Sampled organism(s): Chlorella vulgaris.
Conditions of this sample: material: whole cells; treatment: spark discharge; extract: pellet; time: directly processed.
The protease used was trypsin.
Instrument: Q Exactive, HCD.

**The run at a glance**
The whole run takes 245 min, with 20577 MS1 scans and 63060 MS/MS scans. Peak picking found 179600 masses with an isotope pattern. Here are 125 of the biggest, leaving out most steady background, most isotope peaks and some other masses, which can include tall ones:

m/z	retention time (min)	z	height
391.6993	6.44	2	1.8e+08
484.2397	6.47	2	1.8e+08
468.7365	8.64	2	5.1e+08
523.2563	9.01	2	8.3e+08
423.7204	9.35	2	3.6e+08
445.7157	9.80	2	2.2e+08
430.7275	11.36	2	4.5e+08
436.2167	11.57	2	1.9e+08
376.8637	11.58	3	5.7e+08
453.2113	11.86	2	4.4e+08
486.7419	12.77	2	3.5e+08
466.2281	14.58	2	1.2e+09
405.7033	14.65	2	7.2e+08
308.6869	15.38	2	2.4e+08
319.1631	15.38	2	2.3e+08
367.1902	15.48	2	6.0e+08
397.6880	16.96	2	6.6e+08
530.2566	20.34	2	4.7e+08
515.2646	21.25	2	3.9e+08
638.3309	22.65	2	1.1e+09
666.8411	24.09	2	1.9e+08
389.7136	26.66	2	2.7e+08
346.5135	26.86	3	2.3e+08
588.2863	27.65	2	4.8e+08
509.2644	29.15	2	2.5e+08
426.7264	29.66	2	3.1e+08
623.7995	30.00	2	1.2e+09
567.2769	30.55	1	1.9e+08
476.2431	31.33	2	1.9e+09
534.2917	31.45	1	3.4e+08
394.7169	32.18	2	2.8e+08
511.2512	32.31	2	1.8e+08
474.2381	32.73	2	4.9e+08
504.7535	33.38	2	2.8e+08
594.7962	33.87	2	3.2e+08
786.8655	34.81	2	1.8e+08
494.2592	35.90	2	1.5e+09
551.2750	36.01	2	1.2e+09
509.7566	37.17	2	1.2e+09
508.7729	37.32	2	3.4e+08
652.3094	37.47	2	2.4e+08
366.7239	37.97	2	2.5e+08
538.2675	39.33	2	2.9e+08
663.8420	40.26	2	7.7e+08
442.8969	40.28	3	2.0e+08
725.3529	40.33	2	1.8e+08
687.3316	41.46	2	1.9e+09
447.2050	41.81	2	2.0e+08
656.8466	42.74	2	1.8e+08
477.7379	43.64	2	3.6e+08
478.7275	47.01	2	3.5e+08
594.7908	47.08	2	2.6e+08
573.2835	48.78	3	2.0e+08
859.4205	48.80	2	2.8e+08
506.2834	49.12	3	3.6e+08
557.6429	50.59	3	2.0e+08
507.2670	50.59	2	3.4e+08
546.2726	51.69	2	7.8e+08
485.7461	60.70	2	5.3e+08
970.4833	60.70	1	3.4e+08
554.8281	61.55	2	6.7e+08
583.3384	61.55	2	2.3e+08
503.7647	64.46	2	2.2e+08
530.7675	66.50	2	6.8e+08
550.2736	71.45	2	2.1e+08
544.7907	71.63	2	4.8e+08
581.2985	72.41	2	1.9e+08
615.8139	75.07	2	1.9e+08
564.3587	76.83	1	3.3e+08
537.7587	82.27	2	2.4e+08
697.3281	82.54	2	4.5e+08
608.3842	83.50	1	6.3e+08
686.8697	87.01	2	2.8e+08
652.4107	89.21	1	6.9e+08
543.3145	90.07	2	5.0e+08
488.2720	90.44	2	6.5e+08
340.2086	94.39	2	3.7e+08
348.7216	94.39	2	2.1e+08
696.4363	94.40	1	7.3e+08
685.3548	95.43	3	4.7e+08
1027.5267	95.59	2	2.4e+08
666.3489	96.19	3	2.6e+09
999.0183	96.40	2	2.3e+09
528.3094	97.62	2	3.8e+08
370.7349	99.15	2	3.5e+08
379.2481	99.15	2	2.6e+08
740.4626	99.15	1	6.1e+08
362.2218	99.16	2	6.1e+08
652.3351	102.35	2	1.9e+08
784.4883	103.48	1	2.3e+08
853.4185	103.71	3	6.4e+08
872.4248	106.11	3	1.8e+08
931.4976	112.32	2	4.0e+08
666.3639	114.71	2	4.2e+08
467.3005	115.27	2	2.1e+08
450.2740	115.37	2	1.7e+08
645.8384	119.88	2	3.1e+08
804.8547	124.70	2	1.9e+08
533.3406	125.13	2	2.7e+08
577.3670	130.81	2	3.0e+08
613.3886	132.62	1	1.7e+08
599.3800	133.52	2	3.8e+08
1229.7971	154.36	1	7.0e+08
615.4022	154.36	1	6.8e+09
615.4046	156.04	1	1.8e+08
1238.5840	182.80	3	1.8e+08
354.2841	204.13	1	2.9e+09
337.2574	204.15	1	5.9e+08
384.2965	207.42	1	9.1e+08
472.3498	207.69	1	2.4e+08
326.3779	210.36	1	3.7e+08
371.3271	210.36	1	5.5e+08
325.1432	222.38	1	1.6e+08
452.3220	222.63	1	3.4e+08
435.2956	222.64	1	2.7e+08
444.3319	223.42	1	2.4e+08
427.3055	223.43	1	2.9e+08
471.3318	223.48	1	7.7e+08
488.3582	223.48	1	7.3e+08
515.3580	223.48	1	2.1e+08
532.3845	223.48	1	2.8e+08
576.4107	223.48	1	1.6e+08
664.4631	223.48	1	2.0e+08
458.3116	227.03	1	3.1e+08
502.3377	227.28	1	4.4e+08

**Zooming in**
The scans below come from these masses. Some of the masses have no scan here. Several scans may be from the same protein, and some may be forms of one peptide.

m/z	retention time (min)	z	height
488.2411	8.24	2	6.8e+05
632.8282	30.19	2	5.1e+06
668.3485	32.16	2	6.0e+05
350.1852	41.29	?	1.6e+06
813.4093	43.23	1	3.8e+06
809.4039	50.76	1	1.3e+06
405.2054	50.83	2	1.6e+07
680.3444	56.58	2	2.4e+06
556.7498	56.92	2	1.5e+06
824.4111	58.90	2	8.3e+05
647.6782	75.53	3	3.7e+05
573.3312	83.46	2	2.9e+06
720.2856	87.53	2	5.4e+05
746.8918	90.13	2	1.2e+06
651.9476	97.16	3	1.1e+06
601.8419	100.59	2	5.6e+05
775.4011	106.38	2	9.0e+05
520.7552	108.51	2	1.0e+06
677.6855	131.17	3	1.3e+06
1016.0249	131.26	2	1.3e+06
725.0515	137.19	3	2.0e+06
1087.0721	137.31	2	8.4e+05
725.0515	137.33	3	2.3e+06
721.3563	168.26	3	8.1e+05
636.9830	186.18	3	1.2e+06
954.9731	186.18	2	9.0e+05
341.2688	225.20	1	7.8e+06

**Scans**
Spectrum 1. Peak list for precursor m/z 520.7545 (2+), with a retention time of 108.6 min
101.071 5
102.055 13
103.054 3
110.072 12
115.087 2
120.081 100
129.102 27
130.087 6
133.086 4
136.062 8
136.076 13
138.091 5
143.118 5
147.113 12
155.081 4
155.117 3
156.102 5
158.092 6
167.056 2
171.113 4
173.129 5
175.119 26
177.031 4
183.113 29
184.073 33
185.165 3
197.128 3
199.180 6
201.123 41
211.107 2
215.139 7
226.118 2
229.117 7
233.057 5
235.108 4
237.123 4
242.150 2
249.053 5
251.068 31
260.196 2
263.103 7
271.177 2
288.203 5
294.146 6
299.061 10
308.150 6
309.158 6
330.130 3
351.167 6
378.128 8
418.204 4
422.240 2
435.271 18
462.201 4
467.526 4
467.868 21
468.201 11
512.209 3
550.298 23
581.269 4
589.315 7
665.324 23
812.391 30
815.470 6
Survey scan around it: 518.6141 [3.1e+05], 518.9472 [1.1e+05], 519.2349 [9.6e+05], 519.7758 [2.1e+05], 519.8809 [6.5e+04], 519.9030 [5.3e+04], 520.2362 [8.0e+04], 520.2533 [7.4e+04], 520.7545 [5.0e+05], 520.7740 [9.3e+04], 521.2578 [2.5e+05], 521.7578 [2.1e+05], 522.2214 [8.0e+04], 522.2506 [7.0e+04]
Call: EVFDDFLR (confident)
Protein: Geranylgeranyl diphosphate reductase, chloroplastic (D9Q98_003531, A0A9D4TSS2)
Marked peaks: 102.055 -> a1, 120.081 -> imm F, 158.092 -> y1-NH3, 175.119 -> y1, 201.123 -> a2, 211.107 -> b2-H2O, 229.117 -> b2, 235.108 -> FD-CO internal, 263.103 -> FD internal, 271.177 -> y2-NH3, 288.203 -> y2, 378.128 -> FDD internal, 435.271 -> y3, 550.298 -> y4, 665.324 -> y5, 812.391 -> y6

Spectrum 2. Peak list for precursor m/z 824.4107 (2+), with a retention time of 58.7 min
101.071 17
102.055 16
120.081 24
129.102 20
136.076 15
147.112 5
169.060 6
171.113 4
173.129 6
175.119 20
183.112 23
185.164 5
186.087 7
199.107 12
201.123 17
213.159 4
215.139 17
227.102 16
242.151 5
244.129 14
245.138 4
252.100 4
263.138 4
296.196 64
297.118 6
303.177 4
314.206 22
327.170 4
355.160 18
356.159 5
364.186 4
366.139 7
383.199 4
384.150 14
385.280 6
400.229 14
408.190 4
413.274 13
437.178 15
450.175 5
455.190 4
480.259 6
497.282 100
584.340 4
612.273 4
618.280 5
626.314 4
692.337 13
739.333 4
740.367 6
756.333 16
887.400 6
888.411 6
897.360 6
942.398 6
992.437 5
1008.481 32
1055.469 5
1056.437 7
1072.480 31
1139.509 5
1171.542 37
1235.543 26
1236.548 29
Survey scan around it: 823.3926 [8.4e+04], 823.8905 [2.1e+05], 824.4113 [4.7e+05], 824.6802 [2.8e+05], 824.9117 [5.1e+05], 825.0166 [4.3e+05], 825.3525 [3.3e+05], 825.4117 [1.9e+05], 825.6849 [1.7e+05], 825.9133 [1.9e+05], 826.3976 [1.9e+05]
Call: VTLVYGQM[+15.9949]NEPPGAR (confident)
Protein: ATP synthase subunit beta (D9Q98_001519, A0A9D4U118)
Marked peaks: 101.071 -> imm Q, 102.055 -> imm E, 136.076 -> imm Y, 173.129 -> a2, 175.119 -> y1, 183.112 -> b2-H2O, 185.164 -> LV-CO internal, 186.087 -> GQ internal, 199.107 -> EP-CO internal, 201.123 -> b2, 213.159 -> LV internal, 215.139 -> TL internal, 227.102 -> EP internal, 263.138 -> VY internal, 296.196 -> b3-H2O, 303.177 -> y3, 314.206 -> b3, 383.199 -> y4-NH3, 385.280 -> a4, 400.229 -> y4, 413.274 -> b4, 480.259 -> y5-NH3, 497.282 -> y5, 618.280 -> y11 2+, 740.367 -> y7, 887.400 -> y8, 1008.481 -> y10-CH4SO, 1072.480 -> y10, 1171.542 -> y11-CH4SO, 1235.543 -> y11, 1236.548 -> y11 iso1

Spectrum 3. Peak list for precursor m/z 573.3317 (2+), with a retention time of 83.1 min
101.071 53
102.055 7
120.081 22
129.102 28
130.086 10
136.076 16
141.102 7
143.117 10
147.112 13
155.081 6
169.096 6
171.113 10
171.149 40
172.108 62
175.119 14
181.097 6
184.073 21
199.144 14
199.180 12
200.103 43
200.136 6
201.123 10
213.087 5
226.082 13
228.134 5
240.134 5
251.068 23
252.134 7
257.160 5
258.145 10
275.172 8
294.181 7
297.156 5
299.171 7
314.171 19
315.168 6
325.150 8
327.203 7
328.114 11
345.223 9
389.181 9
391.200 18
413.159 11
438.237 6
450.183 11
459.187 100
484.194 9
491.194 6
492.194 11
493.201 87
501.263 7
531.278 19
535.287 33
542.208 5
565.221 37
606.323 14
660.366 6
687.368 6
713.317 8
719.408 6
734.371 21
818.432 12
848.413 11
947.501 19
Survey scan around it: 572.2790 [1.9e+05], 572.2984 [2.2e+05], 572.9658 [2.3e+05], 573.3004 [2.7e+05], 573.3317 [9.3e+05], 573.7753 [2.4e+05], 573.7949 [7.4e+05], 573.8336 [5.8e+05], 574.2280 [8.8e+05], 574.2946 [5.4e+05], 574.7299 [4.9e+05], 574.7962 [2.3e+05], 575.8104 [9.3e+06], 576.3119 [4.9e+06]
Call: VVDLLAPYQK (confident)
Protein: ATP synthase subunit beta (D9Q98_001519, A0A9D4U118)
Marked peaks: 101.071 -> imm Q, 129.102 -> y1-H2O, 130.086 -> y1-NH3, 136.076 -> imm Y, 147.112 -> y1, 171.149 -> a2, 199.144 -> b2, 257.160 -> y2-H2O, 258.145 -> y2-NH3, 275.172 -> y2, 314.171 -> b3, 438.237 -> y3, 535.287 -> y4, 606.323 -> y5, 719.408 -> y6

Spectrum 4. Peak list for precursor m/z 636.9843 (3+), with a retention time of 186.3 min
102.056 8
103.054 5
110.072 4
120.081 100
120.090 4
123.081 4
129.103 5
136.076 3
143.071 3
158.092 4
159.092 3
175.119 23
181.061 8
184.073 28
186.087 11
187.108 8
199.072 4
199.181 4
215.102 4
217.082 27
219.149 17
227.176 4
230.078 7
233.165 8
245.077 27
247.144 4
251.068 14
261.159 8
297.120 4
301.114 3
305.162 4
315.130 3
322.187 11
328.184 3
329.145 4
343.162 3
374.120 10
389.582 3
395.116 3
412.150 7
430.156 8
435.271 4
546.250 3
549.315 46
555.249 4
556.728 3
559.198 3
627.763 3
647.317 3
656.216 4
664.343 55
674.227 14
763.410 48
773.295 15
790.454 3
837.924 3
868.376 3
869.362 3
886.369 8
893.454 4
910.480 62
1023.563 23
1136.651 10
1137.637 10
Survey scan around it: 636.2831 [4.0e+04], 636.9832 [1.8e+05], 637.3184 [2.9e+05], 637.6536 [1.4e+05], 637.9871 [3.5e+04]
Call: DEEGQDVLLFVDNIFR (confident)
Protein: ATP synthase subunit beta (D9Q98_001519, A0A9D4U118)
Marked peaks: 102.056 -> imm E, 120.081 -> imm F, 158.092 -> y1-NH3, 175.119 -> y1, 186.087 -> GQ internal, 187.108 -> DV-CO internal, 199.181 -> LL-CO internal, 215.102 -> DV internal, 217.082 -> a2, 219.149 -> FV-CO internal, 227.176 -> LL internal, 230.078 -> DN internal, 233.165 -> LF-CO internal, 245.077 -> b2, 247.144 -> FV internal, 261.159 -> LF internal, 297.120 -> EGQ-H2O internal, 301.114 -> GQD internal, 305.162 -> y2-NH3, 315.130 -> EGQ internal, 322.187 -> y2, 329.145 -> VDN internal, 343.162 -> QDV internal, 374.120 -> b3, 430.156 -> EGQD internal, 435.271 -> y3, 549.315 -> y4, 559.198 -> b5, 647.317 -> y5-NH3, 656.216 -> b6-H2O, 664.343 -> y5, 674.227 -> b6, 763.410 -> y6, 773.295 -> b7, 868.376 -> b8-H2O, 893.454 -> y7-NH3, 910.480 -> y7, 1023.563 -> y8, 1136.651 -> y9

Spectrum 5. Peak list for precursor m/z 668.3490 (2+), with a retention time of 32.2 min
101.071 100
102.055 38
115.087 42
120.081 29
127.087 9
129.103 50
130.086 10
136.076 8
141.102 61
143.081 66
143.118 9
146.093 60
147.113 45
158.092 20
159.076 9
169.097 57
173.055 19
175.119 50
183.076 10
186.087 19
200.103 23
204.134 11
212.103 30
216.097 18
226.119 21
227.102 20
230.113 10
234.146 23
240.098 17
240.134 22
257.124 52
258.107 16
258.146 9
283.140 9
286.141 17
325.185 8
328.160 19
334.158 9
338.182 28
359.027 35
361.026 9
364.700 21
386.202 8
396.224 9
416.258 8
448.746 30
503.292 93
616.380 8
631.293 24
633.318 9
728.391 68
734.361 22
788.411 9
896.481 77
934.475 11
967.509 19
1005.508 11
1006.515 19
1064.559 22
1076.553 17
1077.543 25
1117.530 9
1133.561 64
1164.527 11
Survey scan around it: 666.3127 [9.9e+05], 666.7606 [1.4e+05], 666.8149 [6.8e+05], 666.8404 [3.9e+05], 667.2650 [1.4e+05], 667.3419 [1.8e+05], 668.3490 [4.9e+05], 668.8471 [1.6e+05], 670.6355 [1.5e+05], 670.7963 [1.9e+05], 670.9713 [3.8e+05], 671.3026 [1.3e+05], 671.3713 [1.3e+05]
Call: AAEPAPAPQVAEGK (confident)
Protein: ATP synthase subunit beta (D9Q98_001519, A0A9D4U118)
Marked peaks: 101.071 -> imm Q, 102.055 -> imm E, 115.087 -> a2, 129.103 -> y1-H2O, 130.086 -> y1-NH3, 143.081 -> b2, 147.113 -> y1, 204.134 -> y2, 240.098 -> AEG-H2O internal, 240.134 -> APA internal, 258.107 -> AEG internal, 325.185 -> PQV internal, 364.700 -> y7 2+, 386.202 -> y4-H2O, 396.224 -> APQV internal, 448.746 -> y9 2+, 728.391 -> y7, 896.481 -> y9, 967.509 -> y10, 1064.559 -> y11

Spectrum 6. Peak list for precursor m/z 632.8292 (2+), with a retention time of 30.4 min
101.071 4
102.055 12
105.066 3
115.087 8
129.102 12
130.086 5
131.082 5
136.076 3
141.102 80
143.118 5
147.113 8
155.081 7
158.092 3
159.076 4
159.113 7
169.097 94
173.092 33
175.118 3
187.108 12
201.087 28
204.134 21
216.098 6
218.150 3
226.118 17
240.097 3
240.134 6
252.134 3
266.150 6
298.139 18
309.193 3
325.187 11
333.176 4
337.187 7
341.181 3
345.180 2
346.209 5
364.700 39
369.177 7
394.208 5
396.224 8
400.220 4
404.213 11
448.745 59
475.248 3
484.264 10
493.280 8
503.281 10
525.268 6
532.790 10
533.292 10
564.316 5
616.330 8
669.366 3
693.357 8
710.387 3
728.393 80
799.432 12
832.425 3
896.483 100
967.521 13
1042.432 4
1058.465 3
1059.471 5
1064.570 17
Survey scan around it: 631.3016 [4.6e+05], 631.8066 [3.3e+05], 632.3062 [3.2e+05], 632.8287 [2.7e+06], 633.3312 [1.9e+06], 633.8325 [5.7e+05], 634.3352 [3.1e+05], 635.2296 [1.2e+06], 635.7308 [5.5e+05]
Compared with scan 5, the neutral mass is about 71.04 Da lighter. Recurring here: that scan's y1, y2, y7, y7 2+, y9, y9 2+, y10 and y11.
Call: AEPAPAPQVAEGK (confident)
Protein: ATP synthase subunit beta (D9Q98_001519, A0A9D4U118)
Marked peaks: 101.071 -> imm Q, 102.055 -> imm E, 129.102 -> y1-H2O, 130.086 -> y1-NH3, 141.102 -> PA-CO internal, 147.113 -> y1, 169.097 -> PA internal, 173.092 -> a2, 187.108 -> y2-NH3, 201.087 -> b2, 204.134 -> y2, 226.118 -> PQ internal, 240.134 -> APA internal, 266.150 -> PAP internal, 298.139 -> b3, 325.187 -> PQV internal, 333.176 -> y3, 337.187 -> PAPA internal, 341.181 -> a4, 364.700 -> y7 2+, 369.177 -> b4, 394.208 -> PAPQ internal, 396.224 -> APQV internal, 400.220 -> y8 2+, 404.213 -> y4, 448.745 -> y9 2+, 484.264 -> y10 2+, 493.280 -> PAPQV internal, 503.281 -> y5, 525.268 -> PQVAE internal, 532.790 -> y11 2+, 533.292 -> y11 2+ iso1, 564.316 -> PAPQVA internal, 710.387 -> y7-H2O, 728.393 -> y7, 799.432 -> y8, 896.483 -> y9, 967.521 -> y10, 1064.570 -> y11

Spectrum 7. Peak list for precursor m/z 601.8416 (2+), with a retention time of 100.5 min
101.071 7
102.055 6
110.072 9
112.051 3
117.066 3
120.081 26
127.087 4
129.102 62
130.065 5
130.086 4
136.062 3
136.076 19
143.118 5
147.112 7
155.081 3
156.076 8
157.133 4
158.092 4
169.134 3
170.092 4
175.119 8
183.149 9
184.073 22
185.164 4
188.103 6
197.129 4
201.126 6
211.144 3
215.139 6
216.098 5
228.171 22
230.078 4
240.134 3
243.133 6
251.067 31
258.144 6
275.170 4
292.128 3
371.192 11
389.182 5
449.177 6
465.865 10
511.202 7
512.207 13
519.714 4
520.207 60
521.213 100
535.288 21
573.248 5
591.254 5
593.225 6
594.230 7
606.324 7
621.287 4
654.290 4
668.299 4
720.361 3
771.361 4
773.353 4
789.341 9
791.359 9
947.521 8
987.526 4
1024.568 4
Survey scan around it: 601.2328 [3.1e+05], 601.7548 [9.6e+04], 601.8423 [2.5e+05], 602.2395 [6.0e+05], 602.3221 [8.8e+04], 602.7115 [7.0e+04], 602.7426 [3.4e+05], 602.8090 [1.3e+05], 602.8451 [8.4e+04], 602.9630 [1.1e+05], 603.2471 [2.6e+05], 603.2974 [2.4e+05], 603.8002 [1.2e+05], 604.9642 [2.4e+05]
Relative to scan 3, this peptide measures about 57.02 Da heavier. The peaks in common include that scan's y1, y2, y4 and y5. Moved by the same mass: that scan's b3 to 371.192.
Call: [+57.0215]-VVDLLAPYQK (leaning)
Protein: ATP synthase subunit beta (D9Q98_001519, A0A9D4U118), if the peptide is right
Marked peaks: 101.071 -> imm Q, 129.102 -> a1, 130.086 -> y1-NH3, 136.076 -> imm Y, 147.112 -> y1, 228.171 -> a2, 258.144 -> y2-NH3, 275.170 -> y2, 371.192 -> b3, 389.182 -> PYQ internal, 535.288 -> y4, 606.324 -> y5, 947.521 -> y8

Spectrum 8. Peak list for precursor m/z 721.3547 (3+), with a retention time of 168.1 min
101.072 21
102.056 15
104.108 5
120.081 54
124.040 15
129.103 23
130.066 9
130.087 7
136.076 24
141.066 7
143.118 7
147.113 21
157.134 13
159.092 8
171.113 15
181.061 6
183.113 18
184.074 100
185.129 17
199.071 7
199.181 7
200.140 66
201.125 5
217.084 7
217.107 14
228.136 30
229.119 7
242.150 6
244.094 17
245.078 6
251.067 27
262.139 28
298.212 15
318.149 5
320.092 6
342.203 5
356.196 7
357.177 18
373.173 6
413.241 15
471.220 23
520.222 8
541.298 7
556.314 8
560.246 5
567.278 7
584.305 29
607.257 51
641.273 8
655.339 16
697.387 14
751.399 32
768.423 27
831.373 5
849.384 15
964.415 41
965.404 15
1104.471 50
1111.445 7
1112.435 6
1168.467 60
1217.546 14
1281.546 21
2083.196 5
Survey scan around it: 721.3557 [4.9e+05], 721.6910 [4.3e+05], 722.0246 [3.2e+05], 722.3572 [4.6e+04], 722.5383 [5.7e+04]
Call: NLQDIIAILGM[+15.9949]DELSEEDK (confident)
Protein: ATP synthase subunit beta (D9Q98_001519, A0A9D4U118)
Marked peaks: 101.072 -> imm Q, 102.056 -> imm E, 129.103 -> y1-H2O, 130.087 -> y1-NH3, 143.118 -> LG-CO internal, 147.113 -> y1, 157.134 -> IA-CO internal, 171.113 -> LG internal, 183.113 -> LS-H2O internal, 185.129 -> IA internal, 199.071 -> SE-H2O internal, 200.140 -> a2, 201.125 -> LS internal, 217.084 -> SE internal, 228.136 -> b2, 229.119 -> DI internal, 242.150 -> LQ internal, 244.094 -> QD internal, 245.078 -> DE internal, 262.139 -> y2, 298.212 -> IIA internal, 318.149 -> LGM[+15.9949] internal, 320.092 -> GM[+15.9949]D internal, 342.203 -> DII internal, 356.196 -> b3, 357.177 -> LQD internal, 373.173 -> y3-H2O, 413.241 -> DIIA internal, 471.220 -> b4, 520.222 -> y4, 567.278 -> b5-NH3, 584.305 -> b5, 607.257 -> y5, 641.273 -> y11 2+, 697.387 -> b6, 751.399 -> b7-NH3, 768.423 -> b7, 831.373 -> y7-H2O, 849.384 -> y7, 964.415 -> y8, 1104.471 -> y10-CH4SO, 1111.445 -> y9, 1168.467 -> y10, 1217.546 -> y11-CH4SO, 1281.546 -> y11

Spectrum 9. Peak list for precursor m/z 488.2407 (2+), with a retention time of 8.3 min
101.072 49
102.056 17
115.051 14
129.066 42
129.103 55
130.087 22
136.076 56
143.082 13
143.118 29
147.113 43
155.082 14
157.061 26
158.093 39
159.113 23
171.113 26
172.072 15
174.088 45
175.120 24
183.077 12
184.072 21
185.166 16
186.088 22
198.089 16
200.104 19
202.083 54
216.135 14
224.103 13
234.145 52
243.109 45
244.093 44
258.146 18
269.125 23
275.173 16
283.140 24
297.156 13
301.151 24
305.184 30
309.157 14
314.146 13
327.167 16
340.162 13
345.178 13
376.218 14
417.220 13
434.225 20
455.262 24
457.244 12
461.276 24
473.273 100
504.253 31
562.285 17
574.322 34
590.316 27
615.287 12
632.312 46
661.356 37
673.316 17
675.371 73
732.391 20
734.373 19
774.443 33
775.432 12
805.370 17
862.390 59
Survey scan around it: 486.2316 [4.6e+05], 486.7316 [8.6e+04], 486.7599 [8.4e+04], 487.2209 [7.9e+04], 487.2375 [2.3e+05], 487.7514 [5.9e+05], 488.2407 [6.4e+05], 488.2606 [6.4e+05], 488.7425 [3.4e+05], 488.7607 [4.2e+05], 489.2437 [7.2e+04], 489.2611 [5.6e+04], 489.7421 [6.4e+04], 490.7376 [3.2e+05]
Call: LGDQQAESK (confident)
Protein: ATP synthase subunit beta (D9Q98_001519, A0A9D4U118)
Marked peaks: 101.072 -> imm Q, 102.056 -> imm E, 129.103 -> y1-H2O, 130.087 -> y1-NH3, 143.118 -> a2, 147.113 -> y1, 171.113 -> b2, 216.135 -> y2-H2O, 234.145 -> y2, 258.146 -> a3, 345.178 -> y3-H2O, 434.225 -> y4, 562.285 -> y5, 673.316 -> y6-NH3, 805.370 -> y7, 862.390 -> y8
Another precursor seems to contribute: NSVTTPTQK, 2+, precursor 488.26. Ions: 202.083 -> b2, 275.173 -> y2, 301.151 -> b3, 376.218 -> y3, 473.273 -> y4, 574.322 -> y5, 675.371 -> y6

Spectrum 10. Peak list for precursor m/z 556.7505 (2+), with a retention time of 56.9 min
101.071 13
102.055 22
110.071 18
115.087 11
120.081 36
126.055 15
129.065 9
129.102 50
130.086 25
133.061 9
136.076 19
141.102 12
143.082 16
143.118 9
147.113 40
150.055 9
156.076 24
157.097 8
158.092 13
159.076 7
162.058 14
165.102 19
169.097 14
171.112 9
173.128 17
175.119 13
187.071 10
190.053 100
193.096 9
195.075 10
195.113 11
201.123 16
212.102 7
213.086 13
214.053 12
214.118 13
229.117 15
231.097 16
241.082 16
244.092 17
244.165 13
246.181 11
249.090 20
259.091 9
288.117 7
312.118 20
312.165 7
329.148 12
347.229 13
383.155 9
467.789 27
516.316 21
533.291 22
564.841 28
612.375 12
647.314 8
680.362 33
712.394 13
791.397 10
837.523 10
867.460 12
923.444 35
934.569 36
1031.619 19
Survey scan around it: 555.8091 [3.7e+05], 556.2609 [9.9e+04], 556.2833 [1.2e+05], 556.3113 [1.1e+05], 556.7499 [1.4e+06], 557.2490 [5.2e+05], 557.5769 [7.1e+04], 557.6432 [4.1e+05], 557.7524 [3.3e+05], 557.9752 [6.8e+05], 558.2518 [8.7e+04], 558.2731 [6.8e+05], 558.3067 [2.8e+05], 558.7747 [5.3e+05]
Call: [+42.0106]-M[+15.9949]DQFGETVK (confident)
Protein: Uncharacterized protein (D9Q98_004520, A0A9D4TQ14)
Marked peaks: 101.071 -> imm Q, 102.055 -> imm E, 120.081 -> imm F, 129.102 -> y1-H2O, 130.086 -> y1-NH3, 147.113 -> y1, 162.058 -> a1, 190.053 -> b1, 241.082 -> b2-CH4SO, 246.181 -> y2, 288.117 -> GET internal, 347.229 -> y3, 533.291 -> y5, 680.362 -> y6, 791.397 -> y7-NH3, 923.444 -> y8

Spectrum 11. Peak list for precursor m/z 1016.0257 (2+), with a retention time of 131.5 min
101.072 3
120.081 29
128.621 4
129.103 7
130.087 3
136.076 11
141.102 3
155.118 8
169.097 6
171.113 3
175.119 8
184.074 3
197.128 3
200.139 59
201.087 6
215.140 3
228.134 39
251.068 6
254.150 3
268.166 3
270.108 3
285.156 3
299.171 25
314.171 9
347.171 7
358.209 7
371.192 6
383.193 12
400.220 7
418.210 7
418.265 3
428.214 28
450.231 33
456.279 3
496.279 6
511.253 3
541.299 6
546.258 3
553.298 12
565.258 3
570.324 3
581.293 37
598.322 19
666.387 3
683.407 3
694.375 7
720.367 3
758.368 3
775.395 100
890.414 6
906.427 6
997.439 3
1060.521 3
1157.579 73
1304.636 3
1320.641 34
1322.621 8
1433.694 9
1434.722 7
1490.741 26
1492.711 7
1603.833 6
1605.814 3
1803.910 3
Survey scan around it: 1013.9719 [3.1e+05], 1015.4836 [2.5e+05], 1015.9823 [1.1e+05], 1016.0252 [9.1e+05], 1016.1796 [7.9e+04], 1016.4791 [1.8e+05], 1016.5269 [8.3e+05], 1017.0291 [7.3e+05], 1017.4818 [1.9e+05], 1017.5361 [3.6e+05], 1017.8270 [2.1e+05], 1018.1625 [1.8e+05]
Call: [+57.0215]-GIAELGIYPAVDPLDSTSR (leaning)
Protein: ATP synthase subunit beta (D9Q98_001519, A0A9D4U118), if the peptide is right
Marked peaks: 136.076 -> imm Y, 141.102 -> PA-CO internal, 169.097 -> PA internal, 171.113 -> LG internal, 175.119 -> y1, 200.139 -> a2, 201.087 -> AE internal, 228.134 -> b2, 268.166 -> PAV internal, 299.171 -> b3, 314.171 -> IAE internal, 371.192 -> AELG internal, 383.193 -> PAVD internal, 400.220 -> a4, 428.214 -> b4, 450.231 -> y4, 541.299 -> b5, 565.258 -> y5, 570.324 -> a6, 598.322 -> b6, 758.368 -> y7-NH3, 775.395 -> y7, 890.414 -> y8, 1060.521 -> y10, 1157.579 -> y11, 1320.641 -> y12, 1490.741 -> y14, 1603.833 -> y15, 1803.910 -> y17

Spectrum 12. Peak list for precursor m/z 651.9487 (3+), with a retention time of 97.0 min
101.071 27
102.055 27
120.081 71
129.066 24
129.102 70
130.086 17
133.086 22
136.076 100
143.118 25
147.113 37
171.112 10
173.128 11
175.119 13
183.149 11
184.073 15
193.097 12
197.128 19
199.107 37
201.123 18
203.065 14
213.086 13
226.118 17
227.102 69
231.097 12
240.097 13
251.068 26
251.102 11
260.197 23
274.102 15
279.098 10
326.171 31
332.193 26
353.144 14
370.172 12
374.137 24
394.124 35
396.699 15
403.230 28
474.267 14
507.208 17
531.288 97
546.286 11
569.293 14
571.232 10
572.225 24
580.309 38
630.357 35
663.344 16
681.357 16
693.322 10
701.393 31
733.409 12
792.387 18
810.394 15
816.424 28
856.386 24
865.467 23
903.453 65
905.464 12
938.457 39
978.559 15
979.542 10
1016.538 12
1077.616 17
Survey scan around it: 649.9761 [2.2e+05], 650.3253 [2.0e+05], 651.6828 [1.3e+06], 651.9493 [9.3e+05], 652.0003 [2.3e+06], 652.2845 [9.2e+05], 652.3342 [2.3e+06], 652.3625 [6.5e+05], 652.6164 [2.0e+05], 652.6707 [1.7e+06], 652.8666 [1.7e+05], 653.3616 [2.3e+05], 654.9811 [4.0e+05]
Call: YDDLPEM[+15.9949]AFYM[+15.9949]NGDIK (fairly confident)
Protein: ATP synthase subunit beta (D9Q98_001519, A0A9D4U118)
Marked peaks: 102.055 -> imm E, 120.081 -> imm F, 129.102 -> y1-H2O, 130.086 -> y1-NH3, 136.076 -> imm Y, 147.113 -> y1, 251.102 -> a2, 260.197 -> y2, 279.098 -> b2, 326.171 -> DLP internal, 374.137 -> PEM[+15.9949] internal, 394.124 -> b3, 507.208 -> b4, 546.286 -> y5, 693.322 -> y6, 792.387 -> y7-CH4SO, 856.386 -> y7

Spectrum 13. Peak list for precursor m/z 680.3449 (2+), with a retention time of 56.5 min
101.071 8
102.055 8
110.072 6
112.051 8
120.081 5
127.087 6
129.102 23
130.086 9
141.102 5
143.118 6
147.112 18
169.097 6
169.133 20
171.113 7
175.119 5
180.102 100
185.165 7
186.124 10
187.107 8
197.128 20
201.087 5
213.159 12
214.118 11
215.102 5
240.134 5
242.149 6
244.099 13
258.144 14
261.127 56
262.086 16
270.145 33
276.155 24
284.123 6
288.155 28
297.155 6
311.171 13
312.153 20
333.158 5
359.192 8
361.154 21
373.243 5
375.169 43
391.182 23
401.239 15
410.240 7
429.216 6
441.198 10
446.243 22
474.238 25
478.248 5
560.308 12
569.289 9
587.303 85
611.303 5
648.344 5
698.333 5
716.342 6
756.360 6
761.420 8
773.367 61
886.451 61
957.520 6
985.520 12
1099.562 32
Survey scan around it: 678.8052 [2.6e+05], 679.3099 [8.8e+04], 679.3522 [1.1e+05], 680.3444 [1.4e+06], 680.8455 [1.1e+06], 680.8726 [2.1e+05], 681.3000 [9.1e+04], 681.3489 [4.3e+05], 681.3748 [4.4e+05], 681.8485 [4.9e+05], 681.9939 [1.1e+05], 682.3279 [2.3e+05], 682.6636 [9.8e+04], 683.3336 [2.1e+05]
Call: IM[+15.9949]NVIGEPVDEK (confident)
Protein: ATP synthase subunit beta (D9Q98_001519, A0A9D4U118)
Marked peaks: 102.055 -> imm E, 129.102 -> y1-H2O, 130.086 -> y1-NH3, 143.118 -> IG-CO internal, 147.112 -> y1, 171.113 -> IG internal, 185.165 -> VI-CO internal, 186.124 -> NV-CO internal, 187.107 -> VD-CO internal, 197.128 -> b2-CH4SO, 213.159 -> VI internal, 214.118 -> NV internal, 215.102 -> VD internal, 258.144 -> y2-H2O, 261.127 -> b2, 262.086 -> M[+15.9949]N internal, 276.155 -> y2, 284.123 -> GEP internal, 311.171 -> b3-CH4SO, 312.153 -> PVD internal, 361.154 -> M[+15.9949]NV internal, 375.169 -> b3, 391.182 -> y3, 410.240 -> b4-CH4SO, 441.198 -> EPVD internal, 446.243 -> a4, 474.238 -> b4, 569.289 -> y5-H2O, 587.303 -> y5, 648.344 -> precursor-CH4SO 2+, 698.333 -> y6-H2O, 716.342 -> y6, 756.360 -> b7-NH3, 773.367 -> y7, 886.451 -> y8, 985.520 -> y9, 1099.562 -> y10

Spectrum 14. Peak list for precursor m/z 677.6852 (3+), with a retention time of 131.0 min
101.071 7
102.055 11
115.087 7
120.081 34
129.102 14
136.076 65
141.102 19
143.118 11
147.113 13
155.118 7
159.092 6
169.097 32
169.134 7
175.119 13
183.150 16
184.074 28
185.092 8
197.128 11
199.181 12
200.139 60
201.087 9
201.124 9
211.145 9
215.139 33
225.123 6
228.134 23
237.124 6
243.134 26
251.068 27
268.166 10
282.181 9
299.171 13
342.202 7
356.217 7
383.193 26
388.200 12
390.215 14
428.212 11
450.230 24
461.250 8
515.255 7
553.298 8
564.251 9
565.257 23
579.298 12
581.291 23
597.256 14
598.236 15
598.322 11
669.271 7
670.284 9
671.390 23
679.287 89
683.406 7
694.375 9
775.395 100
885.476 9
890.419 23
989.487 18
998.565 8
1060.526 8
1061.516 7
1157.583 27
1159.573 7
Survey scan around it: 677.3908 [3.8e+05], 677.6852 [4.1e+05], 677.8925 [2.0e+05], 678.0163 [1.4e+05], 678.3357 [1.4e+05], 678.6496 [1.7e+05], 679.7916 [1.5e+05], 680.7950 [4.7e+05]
Call: [+57.0215]-GIAELGIYPAVDPLDSTSR (leaning)
Protein: ATP synthase subunit beta (D9Q98_001519, A0A9D4U118), if the peptide is right
Marked peaks: 102.055 -> imm E, 136.076 -> imm Y, 175.119 -> y1, 200.139 -> a2, 228.134 -> b2, 268.166 -> PAV internal, 299.171 -> b3, 383.193 -> PAVD internal, 388.200 -> y7 2+, 428.212 -> b4, 450.230 -> y4, 565.257 -> y5, 579.298 -> y11 2+, 598.322 -> b6, 775.395 -> y7, 890.419 -> y8, 989.487 -> y9, 1060.526 -> y10, 1157.583 -> y11

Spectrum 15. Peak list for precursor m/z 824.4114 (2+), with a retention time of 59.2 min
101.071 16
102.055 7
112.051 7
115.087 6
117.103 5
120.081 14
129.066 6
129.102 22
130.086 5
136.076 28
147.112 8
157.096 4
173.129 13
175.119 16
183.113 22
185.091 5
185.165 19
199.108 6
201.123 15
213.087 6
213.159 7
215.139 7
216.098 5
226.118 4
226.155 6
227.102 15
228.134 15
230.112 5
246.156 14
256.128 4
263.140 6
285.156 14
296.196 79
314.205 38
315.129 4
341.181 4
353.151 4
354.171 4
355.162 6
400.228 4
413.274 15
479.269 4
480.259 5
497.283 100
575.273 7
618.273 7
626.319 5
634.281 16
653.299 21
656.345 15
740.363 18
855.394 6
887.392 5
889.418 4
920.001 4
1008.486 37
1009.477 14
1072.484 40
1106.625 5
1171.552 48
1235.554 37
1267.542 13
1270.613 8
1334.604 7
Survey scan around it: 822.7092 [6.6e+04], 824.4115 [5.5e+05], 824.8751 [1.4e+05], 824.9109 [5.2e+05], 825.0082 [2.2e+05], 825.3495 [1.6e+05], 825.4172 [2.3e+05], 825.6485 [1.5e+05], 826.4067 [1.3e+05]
Same precursor as scan 2. Recurring here: scan 2's y1, y4, y5, y7, y8, y10, y11 and y11 2+.
Call: VTLVYGQM[+15.9949]NEPPGAR (confident)
Protein: ATP synthase subunit beta (D9Q98_001519, A0A9D4U118)
Marked peaks: 101.071 -> imm Q, 102.055 -> imm E, 129.066 -> GA internal, 136.076 -> imm Y, 173.129 -> a2, 175.119 -> y1, 183.113 -> b2-H2O, 185.165 -> LV-CO internal, 199.108 -> EP-CO internal, 201.123 -> b2, 213.159 -> LV internal, 215.139 -> TL internal, 226.118 -> PGA internal, 227.102 -> EP internal, 246.156 -> y2, 263.140 -> VY internal, 296.196 -> b3-H2O, 314.205 -> b3, 400.228 -> y4, 413.274 -> b4, 480.259 -> y5-NH3, 497.283 -> y5, 618.273 -> y11 2+, 626.319 -> y6, 740.363 -> y7, 887.392 -> y8, 1008.486 -> y10-CH4SO, 1072.484 -> y10, 1235.554 -> y11, 1270.613 -> y12-CH4SO, 1334.604 -> y12

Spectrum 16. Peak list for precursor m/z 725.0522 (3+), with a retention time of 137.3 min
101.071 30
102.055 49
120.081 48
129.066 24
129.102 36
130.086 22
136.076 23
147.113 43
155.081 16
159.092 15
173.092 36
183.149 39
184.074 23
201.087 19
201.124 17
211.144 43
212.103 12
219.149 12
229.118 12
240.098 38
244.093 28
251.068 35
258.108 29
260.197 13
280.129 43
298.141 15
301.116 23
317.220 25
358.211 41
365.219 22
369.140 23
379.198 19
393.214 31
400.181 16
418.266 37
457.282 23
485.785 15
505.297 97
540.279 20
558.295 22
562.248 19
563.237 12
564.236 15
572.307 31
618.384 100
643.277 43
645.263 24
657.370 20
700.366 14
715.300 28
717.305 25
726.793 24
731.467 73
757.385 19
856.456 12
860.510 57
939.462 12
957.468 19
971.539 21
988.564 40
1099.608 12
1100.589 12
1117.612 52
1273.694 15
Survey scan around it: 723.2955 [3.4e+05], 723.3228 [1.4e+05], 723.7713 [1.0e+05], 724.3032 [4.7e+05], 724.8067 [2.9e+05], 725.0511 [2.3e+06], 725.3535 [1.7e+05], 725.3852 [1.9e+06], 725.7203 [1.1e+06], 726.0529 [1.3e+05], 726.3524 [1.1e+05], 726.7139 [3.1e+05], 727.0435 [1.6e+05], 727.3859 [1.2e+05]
Call: EAPLFVDQGVEQEILSTGIK (confident)
Protein: ATP synthase subunit beta (D9Q98_001519, A0A9D4U118)
Marked peaks: 101.071 -> imm Q, 102.055 -> a1, 120.081 -> imm F, 129.102 -> y1-H2O, 130.086 -> y1-NH3, 147.113 -> y1, 173.092 -> a2, 183.149 -> PL-CO internal, 201.087 -> b2, 201.124 -> y4-NH3 2+, 211.144 -> PL internal, 229.118 -> VE internal, 240.098 -> EQ-H2O internal, 244.093 -> DQ internal, 258.108 -> EQ internal, 260.197 -> y2, 280.129 -> b3-H2O, 298.141 -> b3, 301.116 -> DQG internal, 317.220 -> y3, 358.211 -> PLF internal, 393.214 -> b4-H2O, 400.181 -> VDQG internal, 418.266 -> y4, 457.282 -> PLFV internal, 485.785 -> y9-H2O 2+, 505.297 -> y5, 540.279 -> b5-H2O, 558.295 -> b5, 572.307 -> PLFVD internal, 618.384 -> y6, 700.366 -> PLFVDQ internal, 731.467 -> y7, 860.510 -> y8, 939.462 -> b9-H2O, 957.468 -> b9, 971.539 -> y9-NH3, 988.564 -> y9, 1099.608 -> y10-H2O, 1100.589 -> y10-NH3, 1117.612 -> y10, 1273.694 -> y12

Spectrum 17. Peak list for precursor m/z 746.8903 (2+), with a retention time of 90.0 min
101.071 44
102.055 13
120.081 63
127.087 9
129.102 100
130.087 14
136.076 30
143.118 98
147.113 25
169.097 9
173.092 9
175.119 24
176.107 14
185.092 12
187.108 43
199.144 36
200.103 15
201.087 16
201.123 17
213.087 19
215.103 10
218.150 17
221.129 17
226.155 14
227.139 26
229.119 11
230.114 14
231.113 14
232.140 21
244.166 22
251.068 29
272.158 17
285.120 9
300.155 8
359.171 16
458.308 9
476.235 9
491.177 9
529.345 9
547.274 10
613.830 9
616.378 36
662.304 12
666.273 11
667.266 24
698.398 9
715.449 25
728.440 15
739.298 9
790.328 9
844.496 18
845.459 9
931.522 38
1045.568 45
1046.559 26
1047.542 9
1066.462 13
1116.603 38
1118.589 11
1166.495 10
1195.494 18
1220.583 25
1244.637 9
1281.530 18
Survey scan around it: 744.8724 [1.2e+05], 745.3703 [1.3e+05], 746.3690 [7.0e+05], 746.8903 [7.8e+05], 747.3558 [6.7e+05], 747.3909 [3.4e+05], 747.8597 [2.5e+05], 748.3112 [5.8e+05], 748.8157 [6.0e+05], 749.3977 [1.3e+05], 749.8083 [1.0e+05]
Call: FTQANSEVSALLGR (confident)
Protein: ATP synthase subunit beta (D9Q98_001519, A0A9D4U118)
Marked peaks: 101.071 -> imm Q, 102.055 -> imm E, 120.081 -> imm F, 175.119 -> y1, 221.129 -> a2, 231.113 -> b2-H2O, 232.140 -> y2, 272.158 -> SAL internal, 359.171 -> b3-H2O, 458.308 -> y4, 529.345 -> y5, 613.830 -> y12-H2O 2+, 616.378 -> y6, 715.449 -> y7, 844.496 -> y8, 931.522 -> y9, 1045.568 -> y10, 1116.603 -> y11

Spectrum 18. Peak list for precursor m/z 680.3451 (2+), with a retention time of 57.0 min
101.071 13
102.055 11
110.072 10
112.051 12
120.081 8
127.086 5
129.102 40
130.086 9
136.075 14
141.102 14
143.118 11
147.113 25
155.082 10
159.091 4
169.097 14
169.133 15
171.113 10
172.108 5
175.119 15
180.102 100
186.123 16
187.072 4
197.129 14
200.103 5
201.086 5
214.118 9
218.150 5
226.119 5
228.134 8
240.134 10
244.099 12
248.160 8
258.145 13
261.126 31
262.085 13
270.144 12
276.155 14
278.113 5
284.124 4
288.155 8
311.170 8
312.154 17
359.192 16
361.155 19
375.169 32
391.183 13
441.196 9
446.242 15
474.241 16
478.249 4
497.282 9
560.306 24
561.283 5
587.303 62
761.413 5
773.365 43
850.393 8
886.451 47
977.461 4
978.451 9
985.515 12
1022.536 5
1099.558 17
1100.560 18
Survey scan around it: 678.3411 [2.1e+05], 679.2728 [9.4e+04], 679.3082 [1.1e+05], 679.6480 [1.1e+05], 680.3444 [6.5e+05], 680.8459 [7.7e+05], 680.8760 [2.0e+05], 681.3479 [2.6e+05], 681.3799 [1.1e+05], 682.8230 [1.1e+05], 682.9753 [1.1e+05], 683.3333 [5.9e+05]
Same precursor as scan 13. Shared peaks include that scan's y1, y2, y3, y5, y7, y8, y9 and y10.
Call: IM[+15.9949]NVIGEPVDEK (confident)
Protein: ATP synthase subunit beta (D9Q98_001519, A0A9D4U118)
Marked peaks: 102.055 -> imm E, 129.102 -> y1-H2O, 130.086 -> y1-NH3, 147.113 -> y1, 197.129 -> b2-CH4SO, 258.145 -> y2-H2O, 261.126 -> b2, 276.155 -> y2, 284.124 -> GEP internal, 311.170 -> b3-CH4SO, 312.154 -> PVD internal, 361.155 -> M[+15.9949]NV internal, 375.169 -> b3, 391.183 -> y3, 441.196 -> EPVD internal, 446.242 -> a4, 474.241 -> b4, 587.303 -> y5, 773.365 -> y7, 886.451 -> y8, 985.515 -> y9, 1099.558 -> y10, 1100.560 -> y10 iso1

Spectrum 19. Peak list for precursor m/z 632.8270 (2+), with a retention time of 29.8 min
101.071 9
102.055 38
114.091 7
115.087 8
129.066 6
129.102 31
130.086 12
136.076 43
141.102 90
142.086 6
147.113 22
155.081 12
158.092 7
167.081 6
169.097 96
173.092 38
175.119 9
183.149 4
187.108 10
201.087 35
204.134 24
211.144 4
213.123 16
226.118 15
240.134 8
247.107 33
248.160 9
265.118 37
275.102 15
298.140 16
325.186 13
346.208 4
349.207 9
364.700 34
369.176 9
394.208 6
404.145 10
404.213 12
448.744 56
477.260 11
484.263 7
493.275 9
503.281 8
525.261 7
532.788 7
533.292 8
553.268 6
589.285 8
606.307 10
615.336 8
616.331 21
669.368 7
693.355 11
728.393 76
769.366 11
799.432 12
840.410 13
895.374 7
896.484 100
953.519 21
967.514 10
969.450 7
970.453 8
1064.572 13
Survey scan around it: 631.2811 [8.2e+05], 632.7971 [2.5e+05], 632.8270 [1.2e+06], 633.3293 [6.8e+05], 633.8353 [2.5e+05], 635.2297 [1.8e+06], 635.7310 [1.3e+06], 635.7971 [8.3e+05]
Same precursor as scan 6. Shared peaks include that scan's y7 2+, y8, y9, y9 2+, y10, y10 2+, y11 and y11 2+.
Call: AEPAPAPQVAEGK (confident)
Protein: ATP synthase subunit beta (D9Q98_001519, A0A9D4U118)
Marked peaks: 101.071 -> imm Q, 102.055 -> imm E, 129.102 -> y1-H2O, 130.086 -> y1-NH3, 141.102 -> PA-CO internal, 147.113 -> y1, 169.097 -> PA internal, 173.092 -> a2, 187.108 -> y2-NH3, 201.087 -> b2, 204.134 -> y2, 226.118 -> PQ internal, 240.134 -> APA internal, 298.140 -> b3, 325.186 -> PQV internal, 364.700 -> y7 2+, 369.176 -> b4, 394.208 -> PAPQ internal, 404.213 -> y4, 448.744 -> y9 2+, 484.263 -> y10 2+, 493.275 -> PAPQV internal, 503.281 -> y5, 532.788 -> y11 2+, 533.292 -> y11 2+ iso1, 728.393 -> y7, 799.432 -> y8, 896.484 -> y9, 967.514 -> y10, 1064.572 -> y11

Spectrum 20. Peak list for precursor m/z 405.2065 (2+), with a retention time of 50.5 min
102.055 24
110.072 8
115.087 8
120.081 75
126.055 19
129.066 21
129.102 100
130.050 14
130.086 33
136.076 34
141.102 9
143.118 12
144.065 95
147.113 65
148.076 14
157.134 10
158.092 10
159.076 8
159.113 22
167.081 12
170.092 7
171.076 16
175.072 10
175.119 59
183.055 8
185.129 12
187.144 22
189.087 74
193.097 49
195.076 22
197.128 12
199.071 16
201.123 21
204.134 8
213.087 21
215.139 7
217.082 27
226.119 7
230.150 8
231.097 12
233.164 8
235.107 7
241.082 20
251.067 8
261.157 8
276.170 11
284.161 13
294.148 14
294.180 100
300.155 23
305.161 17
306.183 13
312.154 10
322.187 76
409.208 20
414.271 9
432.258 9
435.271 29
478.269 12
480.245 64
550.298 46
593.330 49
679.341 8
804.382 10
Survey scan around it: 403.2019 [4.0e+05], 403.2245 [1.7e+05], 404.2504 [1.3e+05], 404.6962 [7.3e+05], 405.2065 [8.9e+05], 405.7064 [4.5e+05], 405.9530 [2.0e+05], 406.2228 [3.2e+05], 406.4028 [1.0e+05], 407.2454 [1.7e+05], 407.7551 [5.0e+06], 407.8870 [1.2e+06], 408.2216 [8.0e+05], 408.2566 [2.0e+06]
Call: DTIADFK (confident)
Protein: ATP synthase subunit beta (D9Q98_001519, A0A9D4U118)
Marked peaks: 120.081 -> imm F, 129.102 -> y1-H2O, 130.086 -> y1-NH3, 147.113 -> y1, 189.087 -> a2, 199.071 -> b2-H2O, 217.082 -> b2, 276.170 -> y2-H2O, 294.180 -> y2, 300.155 -> IAD internal, 312.154 -> b3-H2O, 409.208 -> y3, 480.245 -> y4, 593.330 -> y5

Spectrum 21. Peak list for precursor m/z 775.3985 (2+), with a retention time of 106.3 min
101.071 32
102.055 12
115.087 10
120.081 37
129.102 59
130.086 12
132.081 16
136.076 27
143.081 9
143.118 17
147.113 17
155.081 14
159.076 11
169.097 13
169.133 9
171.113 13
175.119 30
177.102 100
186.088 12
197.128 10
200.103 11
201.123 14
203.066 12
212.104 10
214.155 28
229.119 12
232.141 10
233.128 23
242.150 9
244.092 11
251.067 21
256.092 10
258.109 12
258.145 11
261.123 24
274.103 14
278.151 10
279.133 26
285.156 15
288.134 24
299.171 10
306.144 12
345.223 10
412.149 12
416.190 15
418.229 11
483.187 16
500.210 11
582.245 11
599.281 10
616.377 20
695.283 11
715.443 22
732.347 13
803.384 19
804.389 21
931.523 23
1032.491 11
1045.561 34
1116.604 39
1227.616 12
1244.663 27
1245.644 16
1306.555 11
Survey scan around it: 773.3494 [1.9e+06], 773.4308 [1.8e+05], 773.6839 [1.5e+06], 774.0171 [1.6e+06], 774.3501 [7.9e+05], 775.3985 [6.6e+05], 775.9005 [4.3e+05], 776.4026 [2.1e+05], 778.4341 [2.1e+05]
Compared with scan 17, this peptide measures about 57.02 Da heavier. Shared peaks include scan 17's y1, y2, y6, y7, y9, y10 and y11.
Call: [+57.0215]-FTQANSEVSALLGR (leaning)
Protein: ATP synthase subunit beta (D9Q98_001519, A0A9D4U118), if the peptide is right
Marked peaks: 101.071 -> imm Q, 102.055 -> imm E, 120.081 -> imm F, 175.119 -> y1, 177.102 -> a1, 232.141 -> y2, 258.145 -> VSA internal, 278.151 -> a2, 288.134 -> b2-H2O, 306.144 -> b2, 345.223 -> y3, 416.190 -> b3-H2O, 616.377 -> y6, 715.443 -> y7, 931.523 -> y9, 1045.561 -> y10, 1116.604 -> y11, 1227.616 -> y12-NH3, 1244.663 -> y12

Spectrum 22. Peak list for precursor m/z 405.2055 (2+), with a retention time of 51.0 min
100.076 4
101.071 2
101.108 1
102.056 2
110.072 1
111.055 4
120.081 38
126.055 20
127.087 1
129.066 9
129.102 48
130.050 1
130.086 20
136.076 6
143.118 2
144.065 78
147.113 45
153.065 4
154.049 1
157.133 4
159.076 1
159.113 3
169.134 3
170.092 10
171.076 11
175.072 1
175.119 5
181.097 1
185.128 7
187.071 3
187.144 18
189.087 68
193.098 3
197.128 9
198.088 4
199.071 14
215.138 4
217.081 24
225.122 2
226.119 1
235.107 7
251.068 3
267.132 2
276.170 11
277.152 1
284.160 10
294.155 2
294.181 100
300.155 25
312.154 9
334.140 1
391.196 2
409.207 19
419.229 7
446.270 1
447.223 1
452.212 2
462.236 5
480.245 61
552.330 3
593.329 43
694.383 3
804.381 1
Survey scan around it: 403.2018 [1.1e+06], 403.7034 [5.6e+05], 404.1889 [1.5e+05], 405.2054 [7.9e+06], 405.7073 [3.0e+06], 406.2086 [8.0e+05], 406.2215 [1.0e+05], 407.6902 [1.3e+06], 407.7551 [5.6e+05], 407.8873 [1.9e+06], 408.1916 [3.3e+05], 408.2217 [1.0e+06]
Same precursor as scan 20. Recurring here: that scan's b2, y1, y2, y3, y4 and y5.
Call: DTIADFK (confident)
Protein: ATP synthase subunit beta (D9Q98_001519, A0A9D4U118)
Marked peaks: 101.108 -> imm K, 120.081 -> imm F, 129.102 -> y1-H2O, 130.086 -> y1-NH3, 147.113 -> y1, 157.133 -> IA-CO internal, 159.076 -> AD-CO internal, 185.128 -> IA internal, 187.071 -> AD internal, 187.144 -> TI-CO internal, 189.087 -> a2, 197.128 -> TI-H2O internal, 199.071 -> b2-H2O, 215.138 -> TI internal, 217.081 -> b2, 276.170 -> y2-H2O, 277.152 -> y2-NH3, 294.181 -> y2, 300.155 -> IAD internal, 312.154 -> b3-H2O, 334.140 -> ADF internal, 391.196 -> y3-H2O, 409.207 -> y3, 447.223 -> IADF internal, 462.236 -> y4-H2O, 480.245 -> y4, 593.329 -> y5, 694.383 -> y6

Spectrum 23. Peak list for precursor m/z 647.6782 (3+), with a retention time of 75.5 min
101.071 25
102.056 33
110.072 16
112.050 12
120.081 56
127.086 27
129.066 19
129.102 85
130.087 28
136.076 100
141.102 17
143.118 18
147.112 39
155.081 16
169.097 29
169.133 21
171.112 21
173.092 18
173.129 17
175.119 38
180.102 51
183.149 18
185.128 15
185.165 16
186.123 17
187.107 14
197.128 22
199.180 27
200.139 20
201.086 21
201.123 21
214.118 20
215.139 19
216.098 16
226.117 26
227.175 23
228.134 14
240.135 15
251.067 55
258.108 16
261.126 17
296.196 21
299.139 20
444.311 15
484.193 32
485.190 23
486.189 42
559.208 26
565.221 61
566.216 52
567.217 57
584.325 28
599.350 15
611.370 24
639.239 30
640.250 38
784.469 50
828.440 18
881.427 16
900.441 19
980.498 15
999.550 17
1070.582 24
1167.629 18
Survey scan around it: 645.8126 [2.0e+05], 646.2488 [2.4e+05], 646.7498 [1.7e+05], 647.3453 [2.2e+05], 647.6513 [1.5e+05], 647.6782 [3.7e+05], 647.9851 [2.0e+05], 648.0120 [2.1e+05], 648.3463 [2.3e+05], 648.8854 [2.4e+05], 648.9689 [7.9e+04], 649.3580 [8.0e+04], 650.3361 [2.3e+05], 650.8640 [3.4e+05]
Call: IM[+15.9949]NVIGEPVDEKGPINAK with an M+1 precursor (leaning)
Protein: ATP synthase subunit beta (D9Q98_001519, A0A9D4U118), if the peptide is right
Marked peaks: 102.056 -> imm E, 129.102 -> y1-H2O, 130.087 -> y1-NH3, 147.112 -> y1, 197.128 -> b2-CH4SO, 200.139 -> y2-H2O, 201.123 -> y2-NH3, 261.126 -> b2, 584.325 -> y11 2+, 599.350 -> y6, 1070.582 -> y10, 1167.629 -> y11

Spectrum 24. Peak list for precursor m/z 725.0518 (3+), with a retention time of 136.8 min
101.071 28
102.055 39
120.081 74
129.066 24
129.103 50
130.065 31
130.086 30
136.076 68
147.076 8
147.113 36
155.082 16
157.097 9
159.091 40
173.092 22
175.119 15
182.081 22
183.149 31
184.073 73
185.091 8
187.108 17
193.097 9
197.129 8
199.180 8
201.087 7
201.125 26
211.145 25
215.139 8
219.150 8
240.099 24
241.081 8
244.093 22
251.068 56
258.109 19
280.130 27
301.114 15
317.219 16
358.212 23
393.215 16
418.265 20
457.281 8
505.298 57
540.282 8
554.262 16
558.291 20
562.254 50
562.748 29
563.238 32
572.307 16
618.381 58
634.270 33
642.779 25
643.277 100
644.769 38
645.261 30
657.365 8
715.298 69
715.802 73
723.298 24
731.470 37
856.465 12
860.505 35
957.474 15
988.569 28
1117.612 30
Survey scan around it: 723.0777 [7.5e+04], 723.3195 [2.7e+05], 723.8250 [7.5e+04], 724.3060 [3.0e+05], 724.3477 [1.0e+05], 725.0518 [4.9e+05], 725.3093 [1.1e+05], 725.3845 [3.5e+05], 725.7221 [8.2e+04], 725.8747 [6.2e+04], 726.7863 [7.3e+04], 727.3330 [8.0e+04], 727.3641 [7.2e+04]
Same precursor as scan 16. Shared peaks include scan 16's y3, y4, y5, y6, y7, y8, y9 and y10.
Call: EAPLFVDQGVEQEILSTGIK (confident)
Protein: ATP synthase subunit beta (D9Q98_001519, A0A9D4U118)
Marked peaks: 101.071 -> imm Q, 102.055 -> a1, 120.081 -> imm F, 129.103 -> y1-H2O, 130.086 -> y1-NH3, 147.113 -> y1, 173.092 -> a2, 201.087 -> b2, 201.125 -> y4-NH3 2+, 280.130 -> b3-H2O, 301.114 -> DQG internal, 317.219 -> y3, 358.212 -> PLF internal, 393.215 -> b4-H2O, 418.265 -> y4, 457.281 -> PLFV internal, 505.298 -> y5, 540.282 -> b5-H2O, 558.291 -> b5, 572.307 -> PLFVD internal, 618.381 -> y6, 657.365 -> b6, 731.470 -> y7, 860.505 -> y8, 957.474 -> b9, 988.569 -> y9, 1117.612 -> y10

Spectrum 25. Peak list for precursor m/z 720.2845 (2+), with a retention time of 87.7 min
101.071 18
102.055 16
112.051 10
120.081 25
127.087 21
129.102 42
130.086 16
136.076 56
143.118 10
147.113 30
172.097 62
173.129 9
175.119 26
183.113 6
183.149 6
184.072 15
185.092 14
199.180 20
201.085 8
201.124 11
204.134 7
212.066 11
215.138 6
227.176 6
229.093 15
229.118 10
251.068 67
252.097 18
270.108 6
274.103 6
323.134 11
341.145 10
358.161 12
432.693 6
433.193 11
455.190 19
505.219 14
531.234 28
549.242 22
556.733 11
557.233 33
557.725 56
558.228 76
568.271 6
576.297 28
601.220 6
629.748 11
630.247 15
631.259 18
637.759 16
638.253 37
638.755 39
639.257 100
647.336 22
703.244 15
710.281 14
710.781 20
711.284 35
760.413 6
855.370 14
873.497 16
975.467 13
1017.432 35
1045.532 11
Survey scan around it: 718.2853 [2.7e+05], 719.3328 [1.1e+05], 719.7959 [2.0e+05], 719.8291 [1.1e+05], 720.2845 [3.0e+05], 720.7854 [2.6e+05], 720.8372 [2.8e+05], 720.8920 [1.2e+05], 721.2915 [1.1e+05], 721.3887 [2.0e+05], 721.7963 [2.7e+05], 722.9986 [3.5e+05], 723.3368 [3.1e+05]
Call: unassigned

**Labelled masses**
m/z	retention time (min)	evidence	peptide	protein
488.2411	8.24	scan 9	LGDQQAESK	ATP synthase subunit beta (A0A9D4U118)
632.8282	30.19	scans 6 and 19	AEPAPAPQVAEGK	ATP synthase subunit beta (A0A9D4U118)
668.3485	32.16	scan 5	AAEPAPAPQVAEGK	ATP synthase subunit beta (A0A9D4U118)
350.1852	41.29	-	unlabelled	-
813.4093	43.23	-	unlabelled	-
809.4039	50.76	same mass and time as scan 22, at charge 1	DTIADFK	ATP synthase subunit beta (A0A9D4U118)
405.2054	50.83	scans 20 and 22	DTIADFK	ATP synthase subunit beta (A0A9D4U118)
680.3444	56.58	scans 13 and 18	IM[+15.9949]NVIGEPVDEK	ATP synthase subunit beta (A0A9D4U118)
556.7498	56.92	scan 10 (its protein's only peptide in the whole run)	[+42.0106]-M[+15.9949]DQFGETVK	Uncharacterized protein (A0A9D4TQ14) (rests on one peptide)
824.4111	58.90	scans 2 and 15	VTLVYGQM[+15.9949]NEPPGAR	ATP synthase subunit beta (A0A9D4U118)
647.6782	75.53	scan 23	IM[+15.9949]NVIGEPVDEKGPINAK with an M+1 precursor (uncertain)	ATP synthase subunit beta (A0A9D4U118), if the peptide is right
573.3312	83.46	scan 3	VVDLLAPYQK	ATP synthase subunit beta (A0A9D4U118)
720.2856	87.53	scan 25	unlabelled	-
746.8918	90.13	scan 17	FTQANSEVSALLGR	ATP synthase subunit beta (A0A9D4U118)
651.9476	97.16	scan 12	YDDLPEM[+15.9949]AFYM[+15.9949]NGDIK	ATP synthase subunit beta (A0A9D4U118)
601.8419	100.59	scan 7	[+57.0215]-VVDLLAPYQK (uncertain)	ATP synthase subunit beta (A0A9D4U118), if the peptide is right
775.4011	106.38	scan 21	[+57.0215]-FTQANSEVSALLGR (uncertain)	ATP synthase subunit beta (A0A9D4U118), if the peptide is right
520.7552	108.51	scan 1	EVFDDFLR	Geranylgeranyl diphosphate reductase, chloroplastic (A0A9D4TSS2)
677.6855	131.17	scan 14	[+57.0215]-GIAELGIYPAVDPLDSTSR (uncertain)	ATP synthase subunit beta (A0A9D4U118), if the peptide is right
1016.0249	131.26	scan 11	[+57.0215]-GIAELGIYPAVDPLDSTSR (uncertain)	ATP synthase subunit beta (A0A9D4U118), if the peptide is right
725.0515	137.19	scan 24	EAPLFVDQGVEQEILSTGIK	ATP synthase subunit beta (A0A9D4U118)
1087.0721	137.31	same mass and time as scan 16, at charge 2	EAPLFVDQGVEQEILSTGIK	ATP synthase subunit beta (A0A9D4U118)
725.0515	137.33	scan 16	EAPLFVDQGVEQEILSTGIK	ATP synthase subunit beta (A0A9D4U118)
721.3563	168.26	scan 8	NLQDIIAILGM[+15.9949]DELSEEDK	ATP synthase subunit beta (A0A9D4U118)
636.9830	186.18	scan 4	DEEGQDVLLFVDNIFR	ATP synthase subunit beta (A0A9D4U118)
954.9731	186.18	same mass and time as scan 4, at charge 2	DEEGQDVLLFVDNIFR	ATP synthase subunit beta (A0A9D4U118)
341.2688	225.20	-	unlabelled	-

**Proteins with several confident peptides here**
- Scans 2, 3, 4, 5, 6, 8, 9, 12, 13, 15, 16, 17, 18, 19, 20, 22 and 24: 12 peptides of ATP synthase subunit beta (D9Q98_001519, A0A9D4U118). These scans cover residues 38-51, 133-144, 158-187, 247-270, 286-315, 424-442, 477-483 and 490-505 of its 522 residues. Scans 7, 11, 14, 21 and 23 may belong here too.